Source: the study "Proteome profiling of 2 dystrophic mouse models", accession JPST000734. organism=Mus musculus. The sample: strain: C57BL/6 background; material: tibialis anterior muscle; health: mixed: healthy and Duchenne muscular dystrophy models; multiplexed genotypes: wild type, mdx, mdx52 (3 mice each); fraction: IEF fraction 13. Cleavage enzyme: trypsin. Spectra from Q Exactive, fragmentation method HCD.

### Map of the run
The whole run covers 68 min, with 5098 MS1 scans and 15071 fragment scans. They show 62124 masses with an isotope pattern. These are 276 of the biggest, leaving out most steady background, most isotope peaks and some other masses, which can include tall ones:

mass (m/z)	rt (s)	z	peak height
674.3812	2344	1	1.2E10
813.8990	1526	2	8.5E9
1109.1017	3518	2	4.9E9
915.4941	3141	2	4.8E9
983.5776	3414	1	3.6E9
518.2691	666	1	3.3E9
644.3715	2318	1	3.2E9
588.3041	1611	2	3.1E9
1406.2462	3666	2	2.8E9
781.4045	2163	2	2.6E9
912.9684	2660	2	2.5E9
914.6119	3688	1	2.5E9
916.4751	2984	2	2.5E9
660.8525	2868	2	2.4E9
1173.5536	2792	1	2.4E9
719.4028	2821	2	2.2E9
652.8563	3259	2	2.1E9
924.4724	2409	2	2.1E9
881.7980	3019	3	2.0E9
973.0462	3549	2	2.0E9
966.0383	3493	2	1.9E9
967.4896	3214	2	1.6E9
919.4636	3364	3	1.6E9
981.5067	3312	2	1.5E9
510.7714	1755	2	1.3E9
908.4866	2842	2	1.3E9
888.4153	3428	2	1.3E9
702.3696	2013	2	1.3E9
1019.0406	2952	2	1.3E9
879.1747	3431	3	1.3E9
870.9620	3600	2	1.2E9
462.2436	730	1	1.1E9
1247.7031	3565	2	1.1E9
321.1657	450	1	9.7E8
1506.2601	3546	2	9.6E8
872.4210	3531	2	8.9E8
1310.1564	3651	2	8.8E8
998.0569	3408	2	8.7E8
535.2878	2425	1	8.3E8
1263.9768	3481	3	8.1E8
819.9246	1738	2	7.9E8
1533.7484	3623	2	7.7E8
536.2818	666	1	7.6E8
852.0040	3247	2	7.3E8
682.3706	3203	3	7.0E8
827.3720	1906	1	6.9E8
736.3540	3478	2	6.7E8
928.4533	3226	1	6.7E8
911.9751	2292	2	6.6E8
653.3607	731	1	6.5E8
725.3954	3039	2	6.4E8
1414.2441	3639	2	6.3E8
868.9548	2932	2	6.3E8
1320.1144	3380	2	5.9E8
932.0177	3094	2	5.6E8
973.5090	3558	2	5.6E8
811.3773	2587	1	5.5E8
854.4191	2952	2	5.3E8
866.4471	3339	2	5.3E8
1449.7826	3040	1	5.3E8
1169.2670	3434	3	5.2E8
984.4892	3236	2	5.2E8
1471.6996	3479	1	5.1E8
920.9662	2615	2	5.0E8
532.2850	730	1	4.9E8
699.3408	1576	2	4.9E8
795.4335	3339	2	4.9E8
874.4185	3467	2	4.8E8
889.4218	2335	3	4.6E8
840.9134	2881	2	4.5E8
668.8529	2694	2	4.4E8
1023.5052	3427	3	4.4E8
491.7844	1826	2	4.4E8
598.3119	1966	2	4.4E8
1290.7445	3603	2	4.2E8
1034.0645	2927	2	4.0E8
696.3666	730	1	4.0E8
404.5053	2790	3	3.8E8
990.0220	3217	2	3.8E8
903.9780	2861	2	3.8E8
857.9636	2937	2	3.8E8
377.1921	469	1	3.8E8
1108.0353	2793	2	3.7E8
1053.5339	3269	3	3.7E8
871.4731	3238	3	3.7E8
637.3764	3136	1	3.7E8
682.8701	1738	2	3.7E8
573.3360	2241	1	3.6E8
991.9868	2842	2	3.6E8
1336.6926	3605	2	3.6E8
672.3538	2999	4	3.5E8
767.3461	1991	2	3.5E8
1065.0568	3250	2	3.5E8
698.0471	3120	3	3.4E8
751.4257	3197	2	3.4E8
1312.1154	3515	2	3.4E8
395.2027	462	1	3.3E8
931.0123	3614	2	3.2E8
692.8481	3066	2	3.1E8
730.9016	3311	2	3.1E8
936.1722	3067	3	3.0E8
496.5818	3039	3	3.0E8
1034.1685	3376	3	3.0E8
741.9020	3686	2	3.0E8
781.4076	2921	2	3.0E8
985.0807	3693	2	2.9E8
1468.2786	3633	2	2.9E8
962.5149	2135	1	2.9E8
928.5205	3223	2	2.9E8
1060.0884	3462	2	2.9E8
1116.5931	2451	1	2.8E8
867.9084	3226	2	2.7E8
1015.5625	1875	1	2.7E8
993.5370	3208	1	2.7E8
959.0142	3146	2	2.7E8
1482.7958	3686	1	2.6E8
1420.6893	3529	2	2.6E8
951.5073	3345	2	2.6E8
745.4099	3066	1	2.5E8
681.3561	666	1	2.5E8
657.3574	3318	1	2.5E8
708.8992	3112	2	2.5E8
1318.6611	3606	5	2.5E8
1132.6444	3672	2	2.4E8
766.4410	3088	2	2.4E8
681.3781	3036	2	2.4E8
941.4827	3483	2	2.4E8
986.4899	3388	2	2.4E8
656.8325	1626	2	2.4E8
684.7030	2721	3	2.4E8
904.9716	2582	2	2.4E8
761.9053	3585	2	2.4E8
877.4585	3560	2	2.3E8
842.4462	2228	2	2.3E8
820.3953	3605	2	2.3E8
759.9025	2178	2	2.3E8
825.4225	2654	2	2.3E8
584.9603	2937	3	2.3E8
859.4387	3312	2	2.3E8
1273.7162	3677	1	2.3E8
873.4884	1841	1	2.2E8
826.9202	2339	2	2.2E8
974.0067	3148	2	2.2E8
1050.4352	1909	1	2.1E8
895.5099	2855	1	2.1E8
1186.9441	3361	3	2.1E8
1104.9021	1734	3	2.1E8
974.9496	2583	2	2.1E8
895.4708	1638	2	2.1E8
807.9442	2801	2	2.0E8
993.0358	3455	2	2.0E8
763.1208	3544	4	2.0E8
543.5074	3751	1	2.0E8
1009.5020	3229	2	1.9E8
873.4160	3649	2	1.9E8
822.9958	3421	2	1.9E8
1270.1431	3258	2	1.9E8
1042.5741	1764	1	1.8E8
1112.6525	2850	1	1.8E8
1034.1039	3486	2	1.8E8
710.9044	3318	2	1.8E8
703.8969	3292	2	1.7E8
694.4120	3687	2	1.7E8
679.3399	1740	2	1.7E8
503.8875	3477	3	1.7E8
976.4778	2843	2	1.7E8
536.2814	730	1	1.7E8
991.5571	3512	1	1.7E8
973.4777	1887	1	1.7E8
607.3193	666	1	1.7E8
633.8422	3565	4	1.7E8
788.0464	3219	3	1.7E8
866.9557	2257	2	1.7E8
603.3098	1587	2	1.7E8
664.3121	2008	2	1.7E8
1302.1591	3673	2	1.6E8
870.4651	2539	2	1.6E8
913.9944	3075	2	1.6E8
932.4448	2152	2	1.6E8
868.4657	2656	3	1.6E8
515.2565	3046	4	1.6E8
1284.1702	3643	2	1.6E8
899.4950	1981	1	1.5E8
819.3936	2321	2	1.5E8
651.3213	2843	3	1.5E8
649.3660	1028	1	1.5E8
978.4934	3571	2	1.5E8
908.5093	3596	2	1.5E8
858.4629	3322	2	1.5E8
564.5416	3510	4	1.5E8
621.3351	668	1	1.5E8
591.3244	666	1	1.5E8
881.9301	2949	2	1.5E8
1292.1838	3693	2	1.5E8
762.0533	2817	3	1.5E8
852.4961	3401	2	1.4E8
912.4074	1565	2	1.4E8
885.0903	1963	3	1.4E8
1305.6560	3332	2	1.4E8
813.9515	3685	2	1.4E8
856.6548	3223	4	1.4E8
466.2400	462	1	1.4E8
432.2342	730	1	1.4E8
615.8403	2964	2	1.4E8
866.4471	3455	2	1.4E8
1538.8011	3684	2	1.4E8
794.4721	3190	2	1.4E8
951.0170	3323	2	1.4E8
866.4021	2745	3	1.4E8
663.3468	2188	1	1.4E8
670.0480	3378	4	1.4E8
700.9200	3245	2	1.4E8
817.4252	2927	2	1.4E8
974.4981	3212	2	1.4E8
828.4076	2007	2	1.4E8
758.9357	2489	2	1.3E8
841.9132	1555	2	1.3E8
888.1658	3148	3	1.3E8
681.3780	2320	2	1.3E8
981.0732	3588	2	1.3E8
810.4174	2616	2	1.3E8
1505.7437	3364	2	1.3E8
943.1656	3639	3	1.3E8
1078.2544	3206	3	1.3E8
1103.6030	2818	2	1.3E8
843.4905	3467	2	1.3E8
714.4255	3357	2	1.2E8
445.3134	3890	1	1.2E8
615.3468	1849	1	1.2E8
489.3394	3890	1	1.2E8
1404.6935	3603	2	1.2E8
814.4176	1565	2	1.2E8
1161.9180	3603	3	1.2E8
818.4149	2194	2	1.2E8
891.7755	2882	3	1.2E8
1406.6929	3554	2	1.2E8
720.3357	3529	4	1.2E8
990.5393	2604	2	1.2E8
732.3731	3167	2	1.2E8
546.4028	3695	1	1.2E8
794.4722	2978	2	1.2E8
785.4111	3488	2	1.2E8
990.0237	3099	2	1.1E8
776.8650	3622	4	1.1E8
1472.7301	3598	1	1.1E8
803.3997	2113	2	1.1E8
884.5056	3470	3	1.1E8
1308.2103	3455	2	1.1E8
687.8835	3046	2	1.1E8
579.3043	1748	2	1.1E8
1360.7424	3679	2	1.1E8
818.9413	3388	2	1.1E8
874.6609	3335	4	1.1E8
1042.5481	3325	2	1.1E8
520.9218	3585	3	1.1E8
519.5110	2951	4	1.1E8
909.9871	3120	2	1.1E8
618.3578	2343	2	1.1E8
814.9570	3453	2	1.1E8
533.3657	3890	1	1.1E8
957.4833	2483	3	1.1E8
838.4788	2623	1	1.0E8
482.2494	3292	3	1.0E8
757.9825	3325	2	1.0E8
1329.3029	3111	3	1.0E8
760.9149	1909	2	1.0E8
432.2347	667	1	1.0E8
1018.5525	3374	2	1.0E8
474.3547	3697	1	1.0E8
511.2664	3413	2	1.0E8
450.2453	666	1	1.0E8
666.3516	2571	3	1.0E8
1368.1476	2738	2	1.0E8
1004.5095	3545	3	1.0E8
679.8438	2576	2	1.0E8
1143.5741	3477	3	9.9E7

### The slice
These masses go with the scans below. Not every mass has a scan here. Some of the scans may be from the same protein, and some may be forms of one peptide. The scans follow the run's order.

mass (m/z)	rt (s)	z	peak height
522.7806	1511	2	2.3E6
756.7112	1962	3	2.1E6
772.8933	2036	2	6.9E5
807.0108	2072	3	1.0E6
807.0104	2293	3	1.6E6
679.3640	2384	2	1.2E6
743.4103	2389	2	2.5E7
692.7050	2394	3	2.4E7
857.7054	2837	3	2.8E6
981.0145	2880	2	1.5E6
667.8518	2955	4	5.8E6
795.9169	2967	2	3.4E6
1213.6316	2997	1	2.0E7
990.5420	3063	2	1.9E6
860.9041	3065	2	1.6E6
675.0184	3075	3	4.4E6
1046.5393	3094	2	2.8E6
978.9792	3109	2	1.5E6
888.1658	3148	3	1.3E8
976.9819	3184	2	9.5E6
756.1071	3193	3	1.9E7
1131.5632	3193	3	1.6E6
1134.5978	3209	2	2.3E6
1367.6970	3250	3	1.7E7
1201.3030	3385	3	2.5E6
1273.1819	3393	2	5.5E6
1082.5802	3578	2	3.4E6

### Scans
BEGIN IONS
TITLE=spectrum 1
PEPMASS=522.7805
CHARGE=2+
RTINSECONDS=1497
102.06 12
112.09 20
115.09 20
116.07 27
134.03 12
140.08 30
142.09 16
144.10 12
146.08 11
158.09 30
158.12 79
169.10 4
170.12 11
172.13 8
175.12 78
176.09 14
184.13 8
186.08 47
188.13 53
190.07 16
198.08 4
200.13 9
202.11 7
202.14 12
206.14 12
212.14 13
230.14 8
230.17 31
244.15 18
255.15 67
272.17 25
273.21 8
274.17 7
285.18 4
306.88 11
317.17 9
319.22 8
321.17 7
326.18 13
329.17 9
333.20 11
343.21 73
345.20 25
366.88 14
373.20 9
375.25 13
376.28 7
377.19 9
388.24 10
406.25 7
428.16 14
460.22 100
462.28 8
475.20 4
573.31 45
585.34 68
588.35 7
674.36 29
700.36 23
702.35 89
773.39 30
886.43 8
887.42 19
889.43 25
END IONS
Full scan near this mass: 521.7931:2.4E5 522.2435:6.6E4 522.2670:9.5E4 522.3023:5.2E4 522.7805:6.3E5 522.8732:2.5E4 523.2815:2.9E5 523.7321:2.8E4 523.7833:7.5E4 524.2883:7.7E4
Sequence: [TMT6plex]-DDLEAPR
Confidence: high, 99%
From: Titin (Ttn, A2ASS6)
Assigned peaks:
mz,ion
102.06,imm E
112.09,imm R-NH3
158.09,y1-NH3+
169.10,int(AP)
175.12,y1+
230.17,whole tag
255.15,y2-NH3+
272.17,y2+
326.18,y3-NH3+
343.21,y3+
345.20,b1+
460.22,b2+
573.31,b3+
585.34,y5+
674.36,a4+
700.36,y6+
702.35,b4+
773.39,b5+

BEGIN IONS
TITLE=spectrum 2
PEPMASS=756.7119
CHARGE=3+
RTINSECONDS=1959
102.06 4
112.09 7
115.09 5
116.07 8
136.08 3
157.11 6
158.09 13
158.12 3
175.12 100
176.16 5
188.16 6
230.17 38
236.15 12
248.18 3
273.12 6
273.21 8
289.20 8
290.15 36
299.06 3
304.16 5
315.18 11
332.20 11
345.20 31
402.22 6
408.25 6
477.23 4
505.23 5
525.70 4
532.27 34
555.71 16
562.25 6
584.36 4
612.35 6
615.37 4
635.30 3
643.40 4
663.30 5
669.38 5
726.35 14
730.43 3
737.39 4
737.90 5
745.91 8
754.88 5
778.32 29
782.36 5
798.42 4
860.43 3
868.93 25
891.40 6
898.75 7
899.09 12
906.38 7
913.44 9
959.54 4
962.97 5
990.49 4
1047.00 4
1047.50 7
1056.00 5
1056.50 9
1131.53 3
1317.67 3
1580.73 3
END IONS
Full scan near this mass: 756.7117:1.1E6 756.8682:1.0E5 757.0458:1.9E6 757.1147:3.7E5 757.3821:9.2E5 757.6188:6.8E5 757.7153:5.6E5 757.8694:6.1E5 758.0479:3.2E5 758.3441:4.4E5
Sequence: [TMT6plex]-DC[Carbamidomethyl]GTDQTSGK[TMT6plex]LDIEDR
Confidence: high, 99%
From: Titin (Ttn, A2ASS6)
Assigned peaks:
mz,ion
102.06,imm E
112.09,imm R-NH3
157.11,y1-H2O+
158.09,y1-NH3+
175.12,y1+
230.17,whole tag
273.12,y2-NH3+
290.15,y2+
345.20,b1+
477.23,a2+
505.23,b2+
532.27,y4+
562.25,b3+
635.30,a4+
643.40,int(GK[TMT6plex]LD)
663.30,b4+
737.39,y11-NH3++
737.90,y11-NH3++ isotope
745.91,y11++
754.88,b10++
778.32,b5+
860.43,b12-NH3++
868.93,b12++
906.38,b6+
1047.50,b15++

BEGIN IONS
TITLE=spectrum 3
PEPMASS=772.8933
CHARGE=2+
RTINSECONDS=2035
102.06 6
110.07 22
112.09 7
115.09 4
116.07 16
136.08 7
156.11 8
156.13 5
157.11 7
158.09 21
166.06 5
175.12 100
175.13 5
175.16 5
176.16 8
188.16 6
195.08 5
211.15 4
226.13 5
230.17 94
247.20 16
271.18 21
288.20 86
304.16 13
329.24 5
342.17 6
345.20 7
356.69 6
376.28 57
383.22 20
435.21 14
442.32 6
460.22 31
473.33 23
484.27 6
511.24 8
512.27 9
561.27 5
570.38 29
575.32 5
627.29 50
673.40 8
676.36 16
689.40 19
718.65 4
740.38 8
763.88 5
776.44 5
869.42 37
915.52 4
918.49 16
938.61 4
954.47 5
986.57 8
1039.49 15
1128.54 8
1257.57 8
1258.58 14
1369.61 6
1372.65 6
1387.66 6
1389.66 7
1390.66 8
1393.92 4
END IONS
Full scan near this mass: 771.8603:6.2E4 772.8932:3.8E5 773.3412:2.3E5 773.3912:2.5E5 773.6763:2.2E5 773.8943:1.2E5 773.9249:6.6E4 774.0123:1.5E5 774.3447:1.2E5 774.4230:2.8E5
Sequence: [TMT6plex]-H[Oxidation]EDLETSAELR
Confidence: fairly high, 90%
From: Titin (Ttn, A2ASS6)
Assigned peaks:
mz,ion
102.06,imm E
110.07,imm H
112.09,imm R-NH3
157.11,y1-H2O+
158.09,y1-NH3+
175.12,y1+
230.17,whole tag
271.18,y2-NH3+
288.20,y2+
383.22,b1+
435.21,b5++
484.27,a2+
512.27,b2+
575.32,y5+
627.29,b3+
676.36,y6+
740.38,b4+
763.88,precursor-H2O++
869.42,b5+
918.49,y8+
1039.49,b7-H2O+
1128.54,b8+
1257.57,b9+

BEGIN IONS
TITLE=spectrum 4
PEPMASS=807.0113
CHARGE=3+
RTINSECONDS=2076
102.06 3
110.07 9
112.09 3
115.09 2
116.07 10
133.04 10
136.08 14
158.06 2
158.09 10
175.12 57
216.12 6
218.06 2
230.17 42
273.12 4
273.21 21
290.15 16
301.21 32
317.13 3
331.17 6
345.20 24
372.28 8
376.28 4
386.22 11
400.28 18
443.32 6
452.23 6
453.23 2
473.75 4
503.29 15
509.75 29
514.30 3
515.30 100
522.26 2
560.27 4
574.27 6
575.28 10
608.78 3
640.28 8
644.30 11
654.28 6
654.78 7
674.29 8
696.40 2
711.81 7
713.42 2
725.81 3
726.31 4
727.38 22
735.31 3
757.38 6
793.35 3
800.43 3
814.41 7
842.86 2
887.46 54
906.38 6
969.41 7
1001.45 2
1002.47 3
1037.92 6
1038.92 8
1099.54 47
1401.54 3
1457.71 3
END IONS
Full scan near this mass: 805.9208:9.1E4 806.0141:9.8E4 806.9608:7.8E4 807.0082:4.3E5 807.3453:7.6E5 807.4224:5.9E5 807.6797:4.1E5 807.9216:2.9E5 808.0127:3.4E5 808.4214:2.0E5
Sequence: [TMT6plex]-DC[Carbamidomethyl]RLEDEC[Carbamidomethyl]E[Methyl]YAC[Carbamidomethyl]GVEDR
Confidence: fairly high, 90%
From: Titin (Ttn, A2ASS6)
Assigned peaks:
mz,ion
102.06,imm E
112.09,imm R-NH3
133.04,imm C(cam)
136.08,imm Y
158.09,y1-NH3+
175.12,y1+
230.17,whole tag
273.12,y2-NH3+
290.15,y2+
317.13,int(C[Carbamidomethyl]GV)
331.17,b3++
345.20,b1+
452.23,b5++
509.75,b6++
574.27,b7++
575.28,y5+
644.30,b3-NH3+
654.28,b8++
654.78,b8++ isotope
725.81,b9++
726.31,b9++ isotope
735.31,y6+
757.38,b4-NH3+
842.86,b11++
969.41,y8+
1001.45,b6-NH3+
1037.92,y16++
1401.54,y11+

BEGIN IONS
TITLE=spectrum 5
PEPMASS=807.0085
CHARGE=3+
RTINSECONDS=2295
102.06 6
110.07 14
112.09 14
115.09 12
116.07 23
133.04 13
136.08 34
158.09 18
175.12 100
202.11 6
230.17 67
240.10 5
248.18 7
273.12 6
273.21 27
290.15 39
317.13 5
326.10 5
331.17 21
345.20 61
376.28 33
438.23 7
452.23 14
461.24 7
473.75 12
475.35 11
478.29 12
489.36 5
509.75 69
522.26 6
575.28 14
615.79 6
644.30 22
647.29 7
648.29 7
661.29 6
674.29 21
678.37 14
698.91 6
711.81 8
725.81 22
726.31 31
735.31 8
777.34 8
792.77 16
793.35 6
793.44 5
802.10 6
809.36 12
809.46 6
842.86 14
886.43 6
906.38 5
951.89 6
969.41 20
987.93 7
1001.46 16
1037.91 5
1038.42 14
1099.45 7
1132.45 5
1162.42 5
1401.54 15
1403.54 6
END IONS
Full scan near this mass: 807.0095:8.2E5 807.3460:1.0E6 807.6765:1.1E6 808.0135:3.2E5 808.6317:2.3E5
The same precursor as scan 4, but 4 min later. A modification may sit on another residue here, which would move the fragments between the two sites. Shared peaks include that scan's b11++, y1+, y2+, y5+, y6+, y8+, y11+ and y16++.
Sequence: [TMT6plex]-DC[Carbamidomethyl]RLEDE[Methyl]C[Carbamidomethyl]EYAC[Carbamidomethyl]GVEDR
Confidence: fairly high, 85%
Runners-up: [TMT6plex]-DC[Carbamidomethyl]RLEDEC[Carbamidomethyl]E[Methyl]YAC[Carbamidomethyl]GVEDR - very low, 5%
The fragments leave the site open.
From: Titin (Ttn, A2ASS6)
Assigned peaks (first sequence):
mz,ion
102.06,imm E
112.09,imm R-NH3
133.04,imm C(cam)
136.08,imm Y
158.09,y1-NH3+
175.12,y1+
230.17,whole tag
273.12,y2-NH3+
290.15,y2+
317.13,int(C[Carbamidomethyl]GV)
331.17,b3++
345.20,b1+
452.23,b5++
509.75,b6++
575.28,y5+
644.30,b3-NH3+
661.29,b8++
725.81,b9++
726.31,b9++ isotope
735.31,y6+
842.86,b11++
886.43,b5-NH3+
969.41,y8+
1001.46,b6-NH3+
1037.91,y16++
1401.54,y11+

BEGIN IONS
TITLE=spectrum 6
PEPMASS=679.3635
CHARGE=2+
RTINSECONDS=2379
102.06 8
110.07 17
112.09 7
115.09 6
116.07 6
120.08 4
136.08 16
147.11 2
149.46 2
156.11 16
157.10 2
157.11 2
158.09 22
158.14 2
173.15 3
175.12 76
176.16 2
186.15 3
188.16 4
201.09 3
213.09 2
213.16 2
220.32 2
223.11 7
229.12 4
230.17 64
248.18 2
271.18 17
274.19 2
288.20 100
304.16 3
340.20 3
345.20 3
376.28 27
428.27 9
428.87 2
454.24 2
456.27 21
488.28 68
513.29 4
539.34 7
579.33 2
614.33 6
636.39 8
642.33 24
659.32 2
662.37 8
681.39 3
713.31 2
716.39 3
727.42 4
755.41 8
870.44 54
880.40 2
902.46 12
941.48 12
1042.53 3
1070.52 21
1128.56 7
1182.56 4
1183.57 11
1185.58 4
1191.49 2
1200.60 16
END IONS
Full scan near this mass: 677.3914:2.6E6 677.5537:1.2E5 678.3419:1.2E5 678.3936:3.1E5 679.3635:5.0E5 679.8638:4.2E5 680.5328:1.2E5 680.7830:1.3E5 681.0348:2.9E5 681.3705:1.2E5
Sequence: [TMT6plex]-PEGELDAELR
Confidence: high, 99%
From: Titin (Ttn, A2ASS6)
Assigned peaks:
mz,ion
102.06,imm E
112.09,imm R-NH3
157.11,y1-H2O+
158.09,y1-NH3+
175.12,y1+
201.09,int(AE)
229.12,int(LD)
230.17,whole tag
271.18,y2-NH3+
288.20,y2+
428.27,a2+
456.27,b2+
488.28,y4+
513.29,b3+
614.33,a4+
642.33,b4+
716.39,y6+
727.42,a5+
755.41,b5+
870.44,b6+
902.46,y8+
941.48,b7+
1042.53,a8+
1070.52,b8+

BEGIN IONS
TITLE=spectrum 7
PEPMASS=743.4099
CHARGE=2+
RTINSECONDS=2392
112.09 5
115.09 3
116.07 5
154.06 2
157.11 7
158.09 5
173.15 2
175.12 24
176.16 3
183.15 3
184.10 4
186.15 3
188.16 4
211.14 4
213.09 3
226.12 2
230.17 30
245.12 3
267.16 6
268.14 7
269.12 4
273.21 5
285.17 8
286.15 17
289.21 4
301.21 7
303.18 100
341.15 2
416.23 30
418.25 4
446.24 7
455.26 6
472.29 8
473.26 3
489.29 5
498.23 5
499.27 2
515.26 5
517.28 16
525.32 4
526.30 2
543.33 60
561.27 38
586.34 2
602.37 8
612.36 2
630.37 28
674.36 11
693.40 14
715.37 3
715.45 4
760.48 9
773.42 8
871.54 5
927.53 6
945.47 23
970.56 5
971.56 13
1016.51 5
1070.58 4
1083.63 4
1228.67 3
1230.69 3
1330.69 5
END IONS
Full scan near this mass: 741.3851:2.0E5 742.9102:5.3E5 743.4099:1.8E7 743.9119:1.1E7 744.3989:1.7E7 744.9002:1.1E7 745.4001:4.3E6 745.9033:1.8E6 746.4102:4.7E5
Sequence: [TMT6plex]-ADTLLK[Succinyl]PDQR
Confidence: fairly high, 90%
From: Titin (Ttn, A2ASS6)
Assigned peaks:
mz,ion
112.09,imm R-NH3
157.11,y1-H2O+
158.09,y1-NH3+
175.12,y1+
213.09,int(PD)
230.17,whole tag
273.21,a1+
285.17,y2-H2O+
286.15,y2-NH3+
301.21,b1+
303.18,y2+
341.15,int(PDQ)
416.23,b2+
489.29,a3+
498.23,y4-NH3+
499.27,b3-H2O+
515.26,y4+
517.28,b3+
526.30,b7-NH3++
602.37,a4+
612.36,b4-H2O+
630.37,b4+
971.56,b6+
1070.58,y8+

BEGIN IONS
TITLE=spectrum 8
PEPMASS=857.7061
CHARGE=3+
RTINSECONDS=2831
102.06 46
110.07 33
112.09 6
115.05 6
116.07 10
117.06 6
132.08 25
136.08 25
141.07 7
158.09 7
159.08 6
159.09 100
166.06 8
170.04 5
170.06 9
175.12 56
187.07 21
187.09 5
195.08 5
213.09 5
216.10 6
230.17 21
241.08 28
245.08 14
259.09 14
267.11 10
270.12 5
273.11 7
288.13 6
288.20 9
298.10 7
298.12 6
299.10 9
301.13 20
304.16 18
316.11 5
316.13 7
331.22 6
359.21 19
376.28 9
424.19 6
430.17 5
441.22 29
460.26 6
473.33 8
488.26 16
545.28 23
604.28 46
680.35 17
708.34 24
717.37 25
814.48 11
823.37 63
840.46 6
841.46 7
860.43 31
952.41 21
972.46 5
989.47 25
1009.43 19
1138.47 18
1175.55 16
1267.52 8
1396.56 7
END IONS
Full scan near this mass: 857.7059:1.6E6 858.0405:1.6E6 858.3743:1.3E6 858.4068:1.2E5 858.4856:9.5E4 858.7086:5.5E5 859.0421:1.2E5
Sequence: [TMT6plex]-EEGYDEGEEEWEE[Methyl]IYHER
Confidence: fairly high, 90%
From: Titin (Ttn, A2ASS6)
Assigned peaks:
mz,ion
102.06,imm E
110.07,imm H
112.09,imm R-NH3
136.08,imm Y
158.09,y1-NH3+
159.08,int(EG-CO)
159.09,imm W
175.12,y1+
187.07,int(EG)
230.17,whole tag
241.08,int(EE-H2O)
245.08,int(DE)
259.09,int(EE)
267.11,int(HE)
273.11,int(EE[Methyl])
288.13,int(EW-CO)
298.10,int(EGE-H2O)
298.12,int(EW-H2O)
301.13,int(YH)
304.16,y2+
316.11,int(EGE)
316.13,int(EW)
331.22,a1+
359.21,b1+
424.19,y3-NH3+
430.17,int(YHE)
441.22,y3+
460.26,a2+
488.26,b2+
545.28,b3+
604.28,y4+
680.35,a4+
708.34,b4+
717.37,y5+
823.37,b5+
860.43,y6+
952.41,b6+
989.47,y7+
1009.43,b7+
1138.47,b8+
1175.55,y8+
1267.52,b9+
1396.56,b10+

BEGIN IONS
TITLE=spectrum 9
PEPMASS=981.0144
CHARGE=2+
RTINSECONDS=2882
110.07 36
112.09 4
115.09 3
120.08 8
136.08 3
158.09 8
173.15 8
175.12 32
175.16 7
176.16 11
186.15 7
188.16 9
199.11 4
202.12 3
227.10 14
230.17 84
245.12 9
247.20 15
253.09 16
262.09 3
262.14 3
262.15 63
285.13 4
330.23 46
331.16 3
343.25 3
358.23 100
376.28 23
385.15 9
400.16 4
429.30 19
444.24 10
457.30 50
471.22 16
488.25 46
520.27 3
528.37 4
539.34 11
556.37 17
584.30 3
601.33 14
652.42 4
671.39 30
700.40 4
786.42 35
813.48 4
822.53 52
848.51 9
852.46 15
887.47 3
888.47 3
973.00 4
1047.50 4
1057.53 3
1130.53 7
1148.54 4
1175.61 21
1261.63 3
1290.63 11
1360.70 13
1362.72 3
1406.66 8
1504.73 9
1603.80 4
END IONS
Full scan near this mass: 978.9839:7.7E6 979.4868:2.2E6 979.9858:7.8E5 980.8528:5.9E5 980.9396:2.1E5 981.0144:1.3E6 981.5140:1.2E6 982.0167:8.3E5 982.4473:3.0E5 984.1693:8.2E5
Sequence: [TMT6plex]-QVVDDTC[Carbamidomethyl]TLVIPQ[Deamidated]SR
Confidence: high, 98%
From: Titin (Ttn, A2ASS6)
Assigned peaks:
mz,ion
112.09,imm R-NH3
158.09,y1-NH3+
175.12,y1+
199.11,int(PQ[Deamidated]-CO)
227.10,int(PQ[Deamidated])
230.17,whole tag
245.12,y2-NH3+
262.09,int(TC[Carbamidomethyl])
262.15,y2+
330.23,a1+
358.23,b1+
429.30,a2+
457.30,b2+
471.22,y4-NH3+
488.25,y4+
528.37,a3+
539.34,b3-NH3+
556.37,b3+
584.30,y5-NH3+
601.33,y5+
671.39,b4+
700.40,y6+
786.42,b5+
813.48,y7+
887.47,b6+
888.47,b6+ isotope
1047.50,b7+
1057.53,y9-NH3+
1130.53,b8-H2O+
1148.54,b8+
1175.61,y10+
1261.63,b9+
1290.63,y11+
1360.70,b10+
1504.73,y13+
1603.80,y14+

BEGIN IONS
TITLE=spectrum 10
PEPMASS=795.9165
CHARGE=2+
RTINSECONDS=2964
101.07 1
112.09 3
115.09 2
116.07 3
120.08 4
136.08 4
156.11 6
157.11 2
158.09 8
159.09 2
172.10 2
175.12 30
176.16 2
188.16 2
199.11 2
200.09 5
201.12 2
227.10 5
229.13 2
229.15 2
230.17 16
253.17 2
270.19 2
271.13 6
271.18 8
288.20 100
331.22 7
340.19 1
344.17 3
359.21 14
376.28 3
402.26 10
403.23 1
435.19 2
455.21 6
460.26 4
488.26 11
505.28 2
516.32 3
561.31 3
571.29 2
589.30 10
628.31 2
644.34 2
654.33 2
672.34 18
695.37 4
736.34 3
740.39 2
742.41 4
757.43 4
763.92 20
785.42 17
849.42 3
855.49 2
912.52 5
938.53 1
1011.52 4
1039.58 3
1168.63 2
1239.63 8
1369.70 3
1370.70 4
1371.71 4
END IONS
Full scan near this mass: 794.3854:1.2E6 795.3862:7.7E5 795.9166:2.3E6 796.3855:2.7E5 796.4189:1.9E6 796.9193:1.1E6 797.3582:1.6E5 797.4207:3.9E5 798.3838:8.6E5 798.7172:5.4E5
Sequence: [TMT6plex]-EQ[Deamidated]TM[Oxidation]LPELDLR
Confidence: high, 99%
From: Titin (Ttn, A2ASS6)
Assigned peaks:
mz,ion
112.09,imm R-NH3
157.11,y1-H2O+
158.09,y1-NH3+
175.12,y1+
199.11,int(PE-CO)
227.10,int(PE)
230.17,whole tag
270.19,y2-H2O+
271.18,y2-NH3+
288.20,y2+
331.22,a1+
340.19,int(LPE)
359.21,b1+
403.23,y3+
455.21,int(PELD)
460.26,a2+
488.26,b2+
516.32,y4+
561.31,a3+
571.29,b3-H2O+
589.30,b3+
672.34,b4-CH4SO+
736.34,b4+
742.41,y6+
763.92,precursor-CH4SO++
785.42,b5-CH4SO+
849.42,b5+
855.49,y7+
938.53,y8-CH4SO+
1011.52,b7-CH4SO+
1039.58,y9-CH4SO+
1239.63,b9-CH4SO+

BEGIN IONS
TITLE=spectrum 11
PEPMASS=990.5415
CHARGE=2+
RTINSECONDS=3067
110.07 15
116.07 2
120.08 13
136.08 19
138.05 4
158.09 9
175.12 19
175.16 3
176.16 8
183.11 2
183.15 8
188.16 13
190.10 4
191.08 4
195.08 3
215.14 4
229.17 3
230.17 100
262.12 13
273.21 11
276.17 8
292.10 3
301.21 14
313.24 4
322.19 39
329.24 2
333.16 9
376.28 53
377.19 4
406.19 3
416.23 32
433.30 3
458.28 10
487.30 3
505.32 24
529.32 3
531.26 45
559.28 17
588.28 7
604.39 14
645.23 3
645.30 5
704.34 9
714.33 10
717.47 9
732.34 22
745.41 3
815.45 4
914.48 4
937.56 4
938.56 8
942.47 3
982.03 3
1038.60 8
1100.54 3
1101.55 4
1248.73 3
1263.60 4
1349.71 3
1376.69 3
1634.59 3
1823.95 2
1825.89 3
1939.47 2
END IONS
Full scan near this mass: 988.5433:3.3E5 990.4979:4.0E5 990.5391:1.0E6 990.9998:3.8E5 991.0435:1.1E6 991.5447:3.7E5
Sequence: [TMT6plex]-ADDGGSPITGYLVEK[TMT6plex]
Confidence: high, 99%
From: Titin (Ttn, A2ASS6)
Assigned peaks:
mz,ion
136.08,imm Y
215.14,int(IT)
230.17,whole tag
273.21,a1+
301.21,b1+
376.28,y1+
416.23,b2+
487.30,y2-H2O+
505.32,y2+
531.26,b3+
588.28,b4+
604.39,y3+
645.30,b5+
704.34,a6+
714.33,b6-H2O+
717.47,y4+
732.34,b6+
914.48,a8+
937.56,y6+
942.47,b8+
982.03,precursor-NH3++
1038.60,y7+
1100.54,b10+
1248.73,y9+
1263.60,b11+
1376.69,b12+

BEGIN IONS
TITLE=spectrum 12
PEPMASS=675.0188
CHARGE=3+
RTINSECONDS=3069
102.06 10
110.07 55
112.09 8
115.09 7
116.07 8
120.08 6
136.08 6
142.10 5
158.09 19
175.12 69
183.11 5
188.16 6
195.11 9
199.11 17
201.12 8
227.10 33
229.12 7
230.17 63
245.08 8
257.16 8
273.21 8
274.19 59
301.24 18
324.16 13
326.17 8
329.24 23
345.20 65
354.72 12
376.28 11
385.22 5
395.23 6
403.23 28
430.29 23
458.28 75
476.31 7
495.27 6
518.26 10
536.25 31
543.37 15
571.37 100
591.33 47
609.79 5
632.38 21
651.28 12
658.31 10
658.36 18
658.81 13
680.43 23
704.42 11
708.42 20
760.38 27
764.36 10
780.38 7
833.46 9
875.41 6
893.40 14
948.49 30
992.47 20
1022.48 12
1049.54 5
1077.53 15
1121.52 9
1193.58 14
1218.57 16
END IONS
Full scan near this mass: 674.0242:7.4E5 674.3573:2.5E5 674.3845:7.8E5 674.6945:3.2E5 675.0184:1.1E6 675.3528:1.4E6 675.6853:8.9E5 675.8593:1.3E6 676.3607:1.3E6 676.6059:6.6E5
Sequence: no peptide assigned

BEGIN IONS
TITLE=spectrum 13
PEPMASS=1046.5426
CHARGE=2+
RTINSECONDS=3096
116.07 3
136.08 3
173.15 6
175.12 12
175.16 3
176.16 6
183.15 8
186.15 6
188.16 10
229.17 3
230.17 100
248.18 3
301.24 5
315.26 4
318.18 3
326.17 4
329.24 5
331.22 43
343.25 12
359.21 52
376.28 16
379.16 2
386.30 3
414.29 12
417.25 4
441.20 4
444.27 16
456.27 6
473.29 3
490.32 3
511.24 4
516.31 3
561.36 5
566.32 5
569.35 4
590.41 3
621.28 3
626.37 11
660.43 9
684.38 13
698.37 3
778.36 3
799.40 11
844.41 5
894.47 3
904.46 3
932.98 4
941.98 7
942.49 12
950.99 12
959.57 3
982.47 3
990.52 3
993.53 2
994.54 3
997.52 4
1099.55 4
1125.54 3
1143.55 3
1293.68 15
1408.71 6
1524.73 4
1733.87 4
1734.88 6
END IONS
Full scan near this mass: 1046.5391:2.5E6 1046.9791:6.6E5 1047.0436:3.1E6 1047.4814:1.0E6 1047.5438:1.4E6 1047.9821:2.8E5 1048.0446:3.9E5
Sequence: [TMT6plex]-EPLDDGGSVVTNYVVE[Methyl]R
Confidence: fairly high, 90%
From: Titin (Ttn, A2ASS6)
Assigned peaks:
mz,ion
136.08,imm Y
175.12,y1+
230.17,whole tag
318.18,y2+
326.17,int(PLD)
331.22,a1+
359.21,b1+
379.16,int(TNY)
417.25,y3+
441.20,int(PLDD)
456.27,b2+
516.31,y4+
569.35,b3+
684.38,b4+
799.40,b5+
894.47,y7+
982.47,b8-H2O+
993.53,y8+
1099.55,b9+
1293.68,y12+
1408.71,y13+
1733.87,y16+
1734.88,y16+ isotope

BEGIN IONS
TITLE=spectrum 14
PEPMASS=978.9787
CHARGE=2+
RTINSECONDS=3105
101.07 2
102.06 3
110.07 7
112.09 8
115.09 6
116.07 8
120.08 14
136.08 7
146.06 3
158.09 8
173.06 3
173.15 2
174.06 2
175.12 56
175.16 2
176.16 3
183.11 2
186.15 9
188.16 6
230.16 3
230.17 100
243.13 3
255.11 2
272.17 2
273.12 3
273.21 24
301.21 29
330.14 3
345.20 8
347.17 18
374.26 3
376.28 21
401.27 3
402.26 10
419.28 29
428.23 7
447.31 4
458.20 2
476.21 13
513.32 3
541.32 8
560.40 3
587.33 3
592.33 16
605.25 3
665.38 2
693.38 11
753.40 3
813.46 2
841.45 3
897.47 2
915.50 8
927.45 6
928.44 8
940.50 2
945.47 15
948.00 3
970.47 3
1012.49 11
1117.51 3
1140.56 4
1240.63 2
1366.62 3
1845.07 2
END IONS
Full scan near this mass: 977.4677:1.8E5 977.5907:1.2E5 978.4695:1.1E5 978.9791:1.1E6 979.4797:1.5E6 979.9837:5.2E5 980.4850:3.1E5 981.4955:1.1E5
Sequence: [TMT6plex]-ATW[Trp->Kynurenin]TFGDQVLEEGDR
Confidence: fairly high, 90%
From: Titin (Ttn, A2ASS6)
Assigned peaks:
mz,ion
101.07,imm Q
102.06,imm E
112.09,imm R-NH3
120.08,imm F
158.09,y1-NH3+
173.06,int(GD)
175.12,y1+
230.17,whole tag
243.13,int(LE)
273.12,y2-NH3+
273.21,a1+
301.21,b1+
330.14,y3-NH3+
347.17,y3+
374.26,a2+
402.26,b2+
458.20,y4-H2O+
476.21,y4+
592.33,b3+
605.25,y5+
665.38,a4+
693.38,b4+
897.47,b6+
927.45,y8-H2O+
928.44,y8-NH3+
945.47,y8+
970.47,precursor-NH3++
1012.49,b7+
1117.51,y10+
1140.56,b8+

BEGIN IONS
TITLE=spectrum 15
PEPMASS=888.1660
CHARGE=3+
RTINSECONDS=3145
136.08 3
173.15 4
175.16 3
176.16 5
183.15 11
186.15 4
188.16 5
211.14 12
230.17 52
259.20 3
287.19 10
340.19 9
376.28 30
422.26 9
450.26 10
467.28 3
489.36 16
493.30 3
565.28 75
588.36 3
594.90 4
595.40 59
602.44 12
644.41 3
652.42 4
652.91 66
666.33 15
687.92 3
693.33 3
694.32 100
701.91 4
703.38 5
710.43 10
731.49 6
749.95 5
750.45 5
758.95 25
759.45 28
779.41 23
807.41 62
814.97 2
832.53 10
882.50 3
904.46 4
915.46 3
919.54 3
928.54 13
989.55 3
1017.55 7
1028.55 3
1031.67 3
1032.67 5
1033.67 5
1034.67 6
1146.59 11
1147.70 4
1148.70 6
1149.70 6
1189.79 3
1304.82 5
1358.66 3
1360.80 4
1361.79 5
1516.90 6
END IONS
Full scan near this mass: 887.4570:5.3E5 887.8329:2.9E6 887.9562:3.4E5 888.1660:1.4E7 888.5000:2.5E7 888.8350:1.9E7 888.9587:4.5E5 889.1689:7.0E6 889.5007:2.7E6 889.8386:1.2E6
Sequence: [TMT6plex]-GYDEIPLEPN[Deamidated]DK[TMT6plex]TEILK[TMT6plex]
Confidence: high, 99%
From: Titin (Ttn, A2ASS6)
Assigned peaks:
mz,ion
136.08,imm Y
183.15,int(IP-CO)
211.14,int(IP)
230.17,whole tag
259.20,a1+
287.19,b1+
340.19,int(EIP)
376.28,y1+
422.26,a2+
450.26,b2+
489.36,y2+
565.28,b3+
588.36,int(K[TMT6plex]TE)
595.40,y6++
602.44,y3+
644.41,y7-NH3++
652.91,y7++
666.33,a4+
694.32,b4+
701.91,y8-NH3++
703.38,int(DK[TMT6plex]TE)
710.43,y8++
731.49,y4+
749.95,y9-H2O++
750.45,y9-H2O++ isotope
758.95,y9++
759.45,y9++ isotope
779.41,a5+
807.41,b5+
832.53,y5+
882.50,precursor-NH3+++
904.46,b6+
915.46,int(PN[Deamidated]DK[TMT6plex]TE)
919.54,y12-H2O++
928.54,y12++
989.55,a7+
1017.55,b7+
1146.59,b8+
1189.79,y6+
1304.82,y7+
1516.90,y9+

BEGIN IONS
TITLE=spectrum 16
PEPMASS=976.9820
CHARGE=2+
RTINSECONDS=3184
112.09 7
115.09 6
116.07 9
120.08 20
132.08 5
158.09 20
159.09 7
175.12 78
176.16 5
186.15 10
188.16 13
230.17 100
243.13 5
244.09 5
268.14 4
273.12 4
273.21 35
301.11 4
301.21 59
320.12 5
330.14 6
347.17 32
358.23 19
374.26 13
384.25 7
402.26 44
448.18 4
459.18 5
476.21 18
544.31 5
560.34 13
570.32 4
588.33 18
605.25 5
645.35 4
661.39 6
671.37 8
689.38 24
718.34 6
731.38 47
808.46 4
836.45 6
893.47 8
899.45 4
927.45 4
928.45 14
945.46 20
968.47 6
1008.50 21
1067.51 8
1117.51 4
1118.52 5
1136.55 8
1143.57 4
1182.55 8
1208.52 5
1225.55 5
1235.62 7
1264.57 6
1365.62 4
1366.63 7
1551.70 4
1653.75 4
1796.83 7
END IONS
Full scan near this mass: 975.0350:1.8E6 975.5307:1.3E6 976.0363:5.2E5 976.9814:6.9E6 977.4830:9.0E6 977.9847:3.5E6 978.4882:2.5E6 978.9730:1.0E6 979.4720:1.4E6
Compared with scan 14, the neutral mass is about 3.99 Da lighter. Recurring here: that scan's b1+, b2+, y1+, y3+, y4+, y5+, y8+ and y10+. Moved by the same mass: scan 14's b3+ to 588.33, b4+ to 689.38, b6+ to 893.47, b7+ to 1008.50, b8+ to 1136.55.
Sequence: [TMT6plex]-ATWTFGDQVLEEGDR
Confidence: high, 99%
From: Titin (Ttn, A2ASS6)
Assigned peaks:
mz,ion
112.09,imm R-NH3
120.08,imm F
158.09,y1-NH3+
159.09,imm W
175.12,y1+
230.17,whole tag
243.13,int(LE)
244.09,int(DQ)
273.12,y2-NH3+
273.21,a1+
301.11,int(GDQ)
301.21,b1+
320.12,int(FGD)
330.14,y3-NH3+
347.17,y3+
374.26,a2+
384.25,b2-H2O+
402.26,b2+
448.18,int(FGDQ)
459.18,y4-NH3+
476.21,y4+
560.34,a3+
570.32,b3-H2O+
588.33,b3+
605.25,y5+
661.39,a4+
671.37,b4-H2O+
689.38,b4+
718.34,y6+
808.46,a5+
836.45,b5+
893.47,b6+
927.45,y8-H2O+
928.45,y8-NH3+
945.46,y8+
968.47,precursor-NH3++
1008.50,b7+
1117.51,y10+
1118.52,y10+ isotope
1136.55,b8+
1235.62,b9+
1264.57,y11+
1365.62,y12+
1551.70,y13+

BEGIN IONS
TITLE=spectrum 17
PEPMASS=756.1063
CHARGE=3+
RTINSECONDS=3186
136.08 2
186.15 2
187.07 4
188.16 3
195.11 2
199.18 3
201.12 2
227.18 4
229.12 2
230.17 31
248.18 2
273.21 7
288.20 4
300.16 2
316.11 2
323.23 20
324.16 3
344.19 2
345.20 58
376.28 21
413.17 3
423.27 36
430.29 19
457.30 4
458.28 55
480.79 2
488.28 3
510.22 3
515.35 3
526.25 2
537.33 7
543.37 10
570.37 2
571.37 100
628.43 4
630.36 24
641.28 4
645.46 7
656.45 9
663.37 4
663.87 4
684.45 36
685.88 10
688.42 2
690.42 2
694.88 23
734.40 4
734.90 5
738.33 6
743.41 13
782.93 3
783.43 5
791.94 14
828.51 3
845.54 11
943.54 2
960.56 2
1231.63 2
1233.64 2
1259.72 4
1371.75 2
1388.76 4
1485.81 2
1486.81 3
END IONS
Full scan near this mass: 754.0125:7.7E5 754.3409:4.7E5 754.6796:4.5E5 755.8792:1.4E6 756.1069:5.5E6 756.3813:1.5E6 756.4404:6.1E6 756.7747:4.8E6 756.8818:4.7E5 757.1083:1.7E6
Sequence: [TMT6plex]-DILIPPEGELDAELRK[TMT6plex]
Confidence: high, 99%
From: Titin (Ttn, A2ASS6)
Assigned peaks:
mz,ion
187.07,int(EG)
195.11,int(PP)
199.18,int(IL-CO)
201.12,int(LD-CO)
227.18,int(IL)
229.12,int(LD)
230.17,whole tag
300.16,int(GEL)
316.11,int(EGE)
323.23,y3++
324.16,int(PPE)
345.20,b1+
376.28,y1+
413.17,int(PEGE)
423.27,y5++
430.29,a2+
458.28,b2+
480.79,y6++
510.22,int(PPEGE)
515.35,y2-NH3+
526.25,int(PEGEL)
537.33,y7++
543.37,a3+
571.37,b3+
628.43,y3-NH3+
630.36,y9++
641.28,int(PEGELD)
645.46,y3+
656.45,a4+
684.45,b4+
685.88,y10-H2O++
694.88,y10++
734.40,y11-H2O++
734.90,y11-H2O++ isotope
743.41,y11++
782.93,y12-H2O++
783.43,y12-H2O++ isotope
791.94,y12++
828.51,y5-NH3+
845.54,y5+
943.54,y6-NH3+
960.56,y6+
1259.72,y9+
1388.76,y10+
1485.81,y11+
1486.81,y11+ isotope

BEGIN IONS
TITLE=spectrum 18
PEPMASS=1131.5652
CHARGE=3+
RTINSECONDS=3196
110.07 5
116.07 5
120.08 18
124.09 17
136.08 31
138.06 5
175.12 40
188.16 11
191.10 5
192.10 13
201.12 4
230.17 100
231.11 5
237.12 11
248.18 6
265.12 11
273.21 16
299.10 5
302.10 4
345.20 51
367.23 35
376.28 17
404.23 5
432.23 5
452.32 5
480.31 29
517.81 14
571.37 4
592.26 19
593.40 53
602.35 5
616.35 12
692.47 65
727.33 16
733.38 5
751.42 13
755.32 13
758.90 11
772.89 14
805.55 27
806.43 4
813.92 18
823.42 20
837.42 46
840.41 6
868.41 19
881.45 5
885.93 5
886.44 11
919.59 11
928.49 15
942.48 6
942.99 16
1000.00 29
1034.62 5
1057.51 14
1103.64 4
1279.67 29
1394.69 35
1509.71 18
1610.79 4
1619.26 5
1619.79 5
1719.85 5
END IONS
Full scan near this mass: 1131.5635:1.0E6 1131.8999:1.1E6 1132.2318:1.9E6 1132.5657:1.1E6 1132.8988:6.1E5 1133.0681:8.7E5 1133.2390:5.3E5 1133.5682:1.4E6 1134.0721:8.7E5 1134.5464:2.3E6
Sequence: [TMT6plex]-DSC[Carbamidomethyl]YLTW[Dioxidation]K[TMT6plex]EPLDDGGSVVTNYVVER
Confidence: fairly high, 85%
From: Titin (Ttn, A2ASS6)
Assigned peaks:
mz,ion
136.08,imm Y
175.12,y1+
230.17,whole tag
345.20,b1+
404.23,a2+
432.23,b2+
592.26,b3+
727.33,a4+
755.32,b4+
772.89,b8++
806.43,int(TW[Dioxidation]K[TMT6plex]E)
837.42,b9++
840.41,a5+
868.41,b5+
885.93,b10++
942.48,b11++
1000.00,b12++
1057.51,b13++
1279.67,y12+
1394.69,y13+
1509.71,y14+
1719.85,y16+

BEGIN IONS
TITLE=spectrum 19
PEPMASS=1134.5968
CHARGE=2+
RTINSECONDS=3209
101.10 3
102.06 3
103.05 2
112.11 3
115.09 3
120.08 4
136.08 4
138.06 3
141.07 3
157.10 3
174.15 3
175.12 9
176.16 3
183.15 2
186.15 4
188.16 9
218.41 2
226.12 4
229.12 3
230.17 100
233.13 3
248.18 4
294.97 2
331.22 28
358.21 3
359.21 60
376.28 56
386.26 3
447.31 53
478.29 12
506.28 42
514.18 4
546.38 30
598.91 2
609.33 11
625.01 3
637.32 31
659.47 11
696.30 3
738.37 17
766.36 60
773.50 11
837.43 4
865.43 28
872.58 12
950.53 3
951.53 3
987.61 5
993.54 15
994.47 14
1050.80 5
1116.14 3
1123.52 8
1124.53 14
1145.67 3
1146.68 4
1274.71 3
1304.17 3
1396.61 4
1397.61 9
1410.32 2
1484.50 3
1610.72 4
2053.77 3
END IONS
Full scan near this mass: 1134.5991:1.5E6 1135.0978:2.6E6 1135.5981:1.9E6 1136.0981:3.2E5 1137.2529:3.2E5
Sequence: [TMT6plex]-EFMEVEEGTDVNIVAK[TMT6plex]
Confidence: high, 99%
From: Titin (Ttn, A2ASS6)
Assigned peaks:
mz,ion
102.06,imm E
120.08,imm F
229.12,int(EV)
230.17,whole tag
331.22,a1+
359.21,b1+
376.28,y1+
447.31,y2+
478.29,a2+
506.28,b2+
546.38,y3+
609.33,a3+
637.32,b3+
659.47,y4+
738.37,a4+
766.36,b4+
773.50,y5+
837.43,a5+
865.43,b5+
872.58,y6+
987.61,y7+
994.47,b6+
1123.52,b7+
1145.67,y9+
1146.68,y9+ isotope
1274.71,y10+
1396.61,b10+

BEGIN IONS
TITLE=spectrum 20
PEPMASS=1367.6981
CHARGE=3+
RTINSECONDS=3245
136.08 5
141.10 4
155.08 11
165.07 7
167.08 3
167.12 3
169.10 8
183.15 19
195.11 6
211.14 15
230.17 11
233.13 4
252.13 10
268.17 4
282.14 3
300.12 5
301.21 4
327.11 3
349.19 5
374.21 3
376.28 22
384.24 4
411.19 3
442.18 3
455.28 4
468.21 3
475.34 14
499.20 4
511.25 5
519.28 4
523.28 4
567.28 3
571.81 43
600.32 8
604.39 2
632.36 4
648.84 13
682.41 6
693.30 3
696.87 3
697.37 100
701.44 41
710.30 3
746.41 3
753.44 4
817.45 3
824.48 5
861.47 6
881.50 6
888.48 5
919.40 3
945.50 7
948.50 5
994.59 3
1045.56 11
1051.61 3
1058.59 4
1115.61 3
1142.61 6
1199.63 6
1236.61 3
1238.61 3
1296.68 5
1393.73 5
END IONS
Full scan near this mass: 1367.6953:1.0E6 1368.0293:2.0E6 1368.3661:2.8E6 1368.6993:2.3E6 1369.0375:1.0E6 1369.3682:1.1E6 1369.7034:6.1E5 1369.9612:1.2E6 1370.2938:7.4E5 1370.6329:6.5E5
Sequence: [TMT6plex]-AM[Oxidation]AINAAGIGPPSEPSDPAVAGDPIYPPGPPSC[Carbamidomethyl]PEVK[TMT6plex]
Confidence: high, 99%
From: Titin (Ttn, A2ASS6)
Assigned peaks:
mz,ion
136.08,imm Y
141.10,int(PA-CO)
155.08,int(GP)
167.12,int(PP-CO)
169.10,int(PA)
183.15,int(PI-CO)
195.11,int(PP)
211.14,int(PI)
230.17,whole tag
252.13,int(GPP)
268.17,int(IGP)
282.14,int(PPS)
300.12,int(PSD)
301.21,b1+
349.19,int(PPGP)
374.21,int(PIY)
376.28,y1+
384.24,b2-CH4SO+
411.19,int(PPSE)
442.18,int(PPSC[Carbamidomethyl])
455.28,b3-CH4SO+
468.21,int(PSDPA)
475.34,y2+
511.25,int(PAVAGD)
519.28,b3+
523.28,y7++
567.28,int(PSDPAV)
571.81,y8++
600.32,y9++
604.39,y3+
632.36,b4+
648.84,y10++
682.41,b5-CH4SO+
697.37,y11++
701.44,y4+
746.41,b5+
753.44,b6-CH4SO+
817.45,b6+
824.48,b7-CH4SO+
861.47,y5+
881.50,b8-CH4SO+
888.48,b7+
945.50,b8+
948.50,y6+
994.59,b9-CH4SO+
1045.56,y7+
1051.61,b10-CH4SO+
1058.59,b9+
1115.61,b10+
1142.61,y8+
1199.63,y9+
1296.68,y10+
1393.73,y11+

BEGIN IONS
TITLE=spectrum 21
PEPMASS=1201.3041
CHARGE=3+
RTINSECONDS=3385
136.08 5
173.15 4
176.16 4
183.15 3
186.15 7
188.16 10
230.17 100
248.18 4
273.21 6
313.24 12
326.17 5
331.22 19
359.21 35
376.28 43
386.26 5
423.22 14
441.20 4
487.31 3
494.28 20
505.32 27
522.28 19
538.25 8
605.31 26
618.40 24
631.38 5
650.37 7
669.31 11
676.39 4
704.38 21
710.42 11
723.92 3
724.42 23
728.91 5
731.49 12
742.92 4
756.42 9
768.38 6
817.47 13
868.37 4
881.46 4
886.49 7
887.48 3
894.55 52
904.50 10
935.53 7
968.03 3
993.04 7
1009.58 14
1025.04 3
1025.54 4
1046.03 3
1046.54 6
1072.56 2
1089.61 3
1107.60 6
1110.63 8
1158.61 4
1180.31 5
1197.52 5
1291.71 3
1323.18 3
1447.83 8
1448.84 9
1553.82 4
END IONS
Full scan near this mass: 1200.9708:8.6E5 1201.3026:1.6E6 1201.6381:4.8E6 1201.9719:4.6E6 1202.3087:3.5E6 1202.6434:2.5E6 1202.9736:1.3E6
Sequence: [TMT6plex]-EYM[Oxidation]VISWK[TMT6plex]PPLDDGGSEITN[Deamidated]YIIEK[TMT6plex]
Confidence: high, 99%
From: Titin (Ttn, A2ASS6)
Assigned peaks:
mz,ion
136.08,imm Y
230.17,whole tag
326.17,int(PLD)
331.22,a1+
359.21,b1+
376.28,y1+
423.22,int(PPLD)
441.20,int(PLDD)
487.31,y2-H2O+
494.28,a2+
505.32,y2+
522.28,b2+
538.25,int(PPLDD)
605.31,b3-CH4SO+
618.40,y3+
631.38,int(SWK[TMT6plex])
669.31,b3+
704.38,b4-CH4SO+
731.49,y4+
756.42,b8++
768.38,b4+
817.47,b5-CH4SO+
881.46,b5+
894.55,y5+
904.50,b6-CH4SO+
1009.58,y6+
1025.04,b13++
1025.54,b13++ isotope
1046.03,y17++
1046.54,y17++ isotope
1110.63,y7+
1447.83,b8-CH4SO+
1448.84,b8-CH4SO+ isotope
1553.82,y12+

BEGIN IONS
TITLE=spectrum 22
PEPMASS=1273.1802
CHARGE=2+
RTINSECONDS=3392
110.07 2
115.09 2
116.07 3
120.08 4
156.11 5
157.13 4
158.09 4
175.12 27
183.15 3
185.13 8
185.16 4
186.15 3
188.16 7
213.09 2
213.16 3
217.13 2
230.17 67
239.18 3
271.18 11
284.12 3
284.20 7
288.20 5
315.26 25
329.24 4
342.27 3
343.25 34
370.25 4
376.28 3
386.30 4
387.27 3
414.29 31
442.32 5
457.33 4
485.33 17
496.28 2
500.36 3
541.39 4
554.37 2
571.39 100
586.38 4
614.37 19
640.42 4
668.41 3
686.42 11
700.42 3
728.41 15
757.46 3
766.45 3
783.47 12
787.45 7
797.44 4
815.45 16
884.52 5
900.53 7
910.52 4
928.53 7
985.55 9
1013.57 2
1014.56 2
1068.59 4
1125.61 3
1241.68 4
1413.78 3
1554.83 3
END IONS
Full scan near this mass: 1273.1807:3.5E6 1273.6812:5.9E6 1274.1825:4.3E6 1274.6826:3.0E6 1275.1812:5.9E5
Sequence: [TMT6plex]-IAAENSIGM[Oxidation]GPFVETPN[Deamidated]ALVIR
Confidence: high, 99%
From: Titin (Ttn, A2ASS6)
Assigned peaks:
mz,ion
120.08,imm F
157.13,int(AL-CO)
158.09,y1-NH3+
175.12,y1+
185.13,int(AL)
185.16,int(LV-CO)
213.09,int(PN[Deamidated])
213.16,int(LV)
230.17,whole tag
271.18,y2-NH3+
284.12,int(PN[Deamidated]A)
284.20,int(ALV)
288.20,y2+
315.26,a1+
343.25,b1+
370.25,y3-NH3+
386.30,a2+
387.27,y3+
414.29,b2+
457.33,a3+
485.33,b3+
496.28,int(PN[Deamidated]ALV)
500.36,y4+
554.37,y5-NH3+
571.39,y5+
586.38,a4+
614.37,b4+
686.42,y6+
700.42,a5+
728.41,b5+
766.45,y7-NH3+
783.47,y7+
787.45,a6+
797.44,b6-H2O+
815.45,b6+
884.52,y8+
900.53,a7+
910.52,b7-H2O+
928.53,b7+
985.55,b8+
1013.57,y9+
1068.59,b9-CH4SO+
1125.61,b10-CH4SO+
1241.68,y11-H2O+
1413.78,y13+

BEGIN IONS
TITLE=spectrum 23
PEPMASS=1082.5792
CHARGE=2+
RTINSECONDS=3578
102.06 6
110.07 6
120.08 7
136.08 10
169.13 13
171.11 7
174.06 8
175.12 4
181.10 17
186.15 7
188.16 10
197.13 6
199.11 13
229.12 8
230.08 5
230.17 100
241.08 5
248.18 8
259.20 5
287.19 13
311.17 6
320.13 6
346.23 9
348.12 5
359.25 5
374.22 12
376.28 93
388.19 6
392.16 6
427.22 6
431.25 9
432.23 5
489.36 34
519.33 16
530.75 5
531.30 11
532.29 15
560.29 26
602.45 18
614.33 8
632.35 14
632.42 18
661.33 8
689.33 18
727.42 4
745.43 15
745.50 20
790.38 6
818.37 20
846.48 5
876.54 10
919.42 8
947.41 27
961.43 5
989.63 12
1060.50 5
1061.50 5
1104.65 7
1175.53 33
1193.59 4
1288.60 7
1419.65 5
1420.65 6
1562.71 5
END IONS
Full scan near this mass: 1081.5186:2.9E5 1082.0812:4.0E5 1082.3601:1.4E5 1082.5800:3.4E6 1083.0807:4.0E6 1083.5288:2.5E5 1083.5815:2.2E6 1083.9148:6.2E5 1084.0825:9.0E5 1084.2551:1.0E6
Sequence: [TMT6plex]-GSGEEEEIDIME[Methyl]LLK[TMT6plex]
Confidence: fairly high, 90%
From: Titin (Ttn, A2ASS6)
Assigned peaks:
mz,ion
102.06,imm E
229.12,int(ID)
230.17,whole tag
259.20,a1+
287.19,b1+
346.23,a2+
359.25,y1-NH3+
374.22,b2+
376.28,y1+
388.19,int(IME[Methyl])
431.25,b3+
489.36,y2+
532.29,a4+
560.29,b4+
602.45,y3+
661.33,a5+
689.33,b5+
745.50,y4+
790.38,a6+
818.37,b6+
876.54,y5+
919.42,a7+
947.41,b7+
989.63,y6+
1060.50,b8+
1061.50,b8+ isotope
1104.65,y7+
1175.53,b9+
1288.60,b10+
1419.65,b11+
1420.65,b11+ isotope
1562.71,b12+

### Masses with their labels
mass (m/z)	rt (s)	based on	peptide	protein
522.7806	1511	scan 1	[TMT6plex]-DDLEAPR	Ttn
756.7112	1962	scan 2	[TMT6plex]-DC[Carbamidomethyl]GTDQTSGK[TMT6plex]LDIEDR	Ttn
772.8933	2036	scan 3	[TMT6plex]-H[Oxidation]EDLETSAELR	Ttn
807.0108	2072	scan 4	[TMT6plex]-DC[Carbamidomethyl]RLEDEC[Carbamidomethyl]E[Methyl]YAC[Carbamidomethyl]GVEDR	Ttn
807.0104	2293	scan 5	[TMT6plex]-DC[Carbamidomethyl]RLEDE[Methyl]C[Carbamidomethyl]EYAC[Carbamidomethyl]GVEDR (site uncertain)	Ttn
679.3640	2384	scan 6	[TMT6plex]-PEGELDAELR	Ttn
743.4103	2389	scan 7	[TMT6plex]-ADTLLK[Succinyl]PDQR	Ttn
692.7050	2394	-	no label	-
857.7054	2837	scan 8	[TMT6plex]-EEGYDEGEEEWEE[Methyl]IYHER	Ttn
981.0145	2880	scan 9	[TMT6plex]-QVVDDTC[Carbamidomethyl]TLVIPQ[Deamidated]SR	Ttn
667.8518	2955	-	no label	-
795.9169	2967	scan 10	[TMT6plex]-EQ[Deamidated]TM[Oxidation]LPELDLR	Ttn
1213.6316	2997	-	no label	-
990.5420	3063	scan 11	[TMT6plex]-ADDGGSPITGYLVEK[TMT6plex]	Ttn
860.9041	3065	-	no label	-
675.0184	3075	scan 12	no label	-
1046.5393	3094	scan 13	[TMT6plex]-EPLDDGGSVVTNYVVE[Methyl]R	Ttn
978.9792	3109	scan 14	[TMT6plex]-ATW[Trp->Kynurenin]TFGDQVLEEGDR	Ttn
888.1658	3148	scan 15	[TMT6plex]-GYDEIPLEPN[Deamidated]DK[TMT6plex]TEILK[TMT6plex]	Ttn
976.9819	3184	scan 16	[TMT6plex]-ATWTFGDQVLEEGDR	Ttn
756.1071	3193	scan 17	[TMT6plex]-DILIPPEGELDAELRK[TMT6plex]	Ttn
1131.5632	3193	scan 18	[TMT6plex]-DSC[Carbamidomethyl]YLTW[Dioxidation]K[TMT6plex]EPLDDGGSVVTNYVVER	Ttn
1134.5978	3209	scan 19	[TMT6plex]-EFMEVEEGTDVNIVAK[TMT6plex]	Ttn
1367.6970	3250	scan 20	[TMT6plex]-AM[Oxidation]AINAAGIGPPSEPSDPAVAGDPIYPPGPPSC[Carbamidomethyl]PEVK[TMT6plex]	Ttn
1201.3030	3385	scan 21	[TMT6plex]-EYM[Oxidation]VISWK[TMT6plex]PPLDDGGSEITN[Deamidated]YIIEK[TMT6plex]	Ttn
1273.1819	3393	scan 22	[TMT6plex]-IAAENSIGM[Oxidation]GPFVETPN[Deamidated]ALVIR	Ttn
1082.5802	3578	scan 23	[TMT6plex]-GSGEEEEIDIME[Methyl]LLK[TMT6plex]	Ttn

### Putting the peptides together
- Scans 1, 2, 3, 4, 5, 6, 7, 8, 9, 10, 11, 13, 14, 15, 16, 17, 18, 19, 20, 21, 22 and 23: 20 peptides of Titin (Ttn, A2ASS6). These scans cover residues 9458-9472, 9706-9716, 10017-10034, 13130-13146, 13879-13894, 14672-14688, 15215-15229, 15516-15525, 17467-17503, 17913-17928, 17962-17976, 18479-18500, 18716-18740, 19113-19137, 21301-21315, 21475-21490, 22847-22857 and 23243-23249 of its 35213 residues.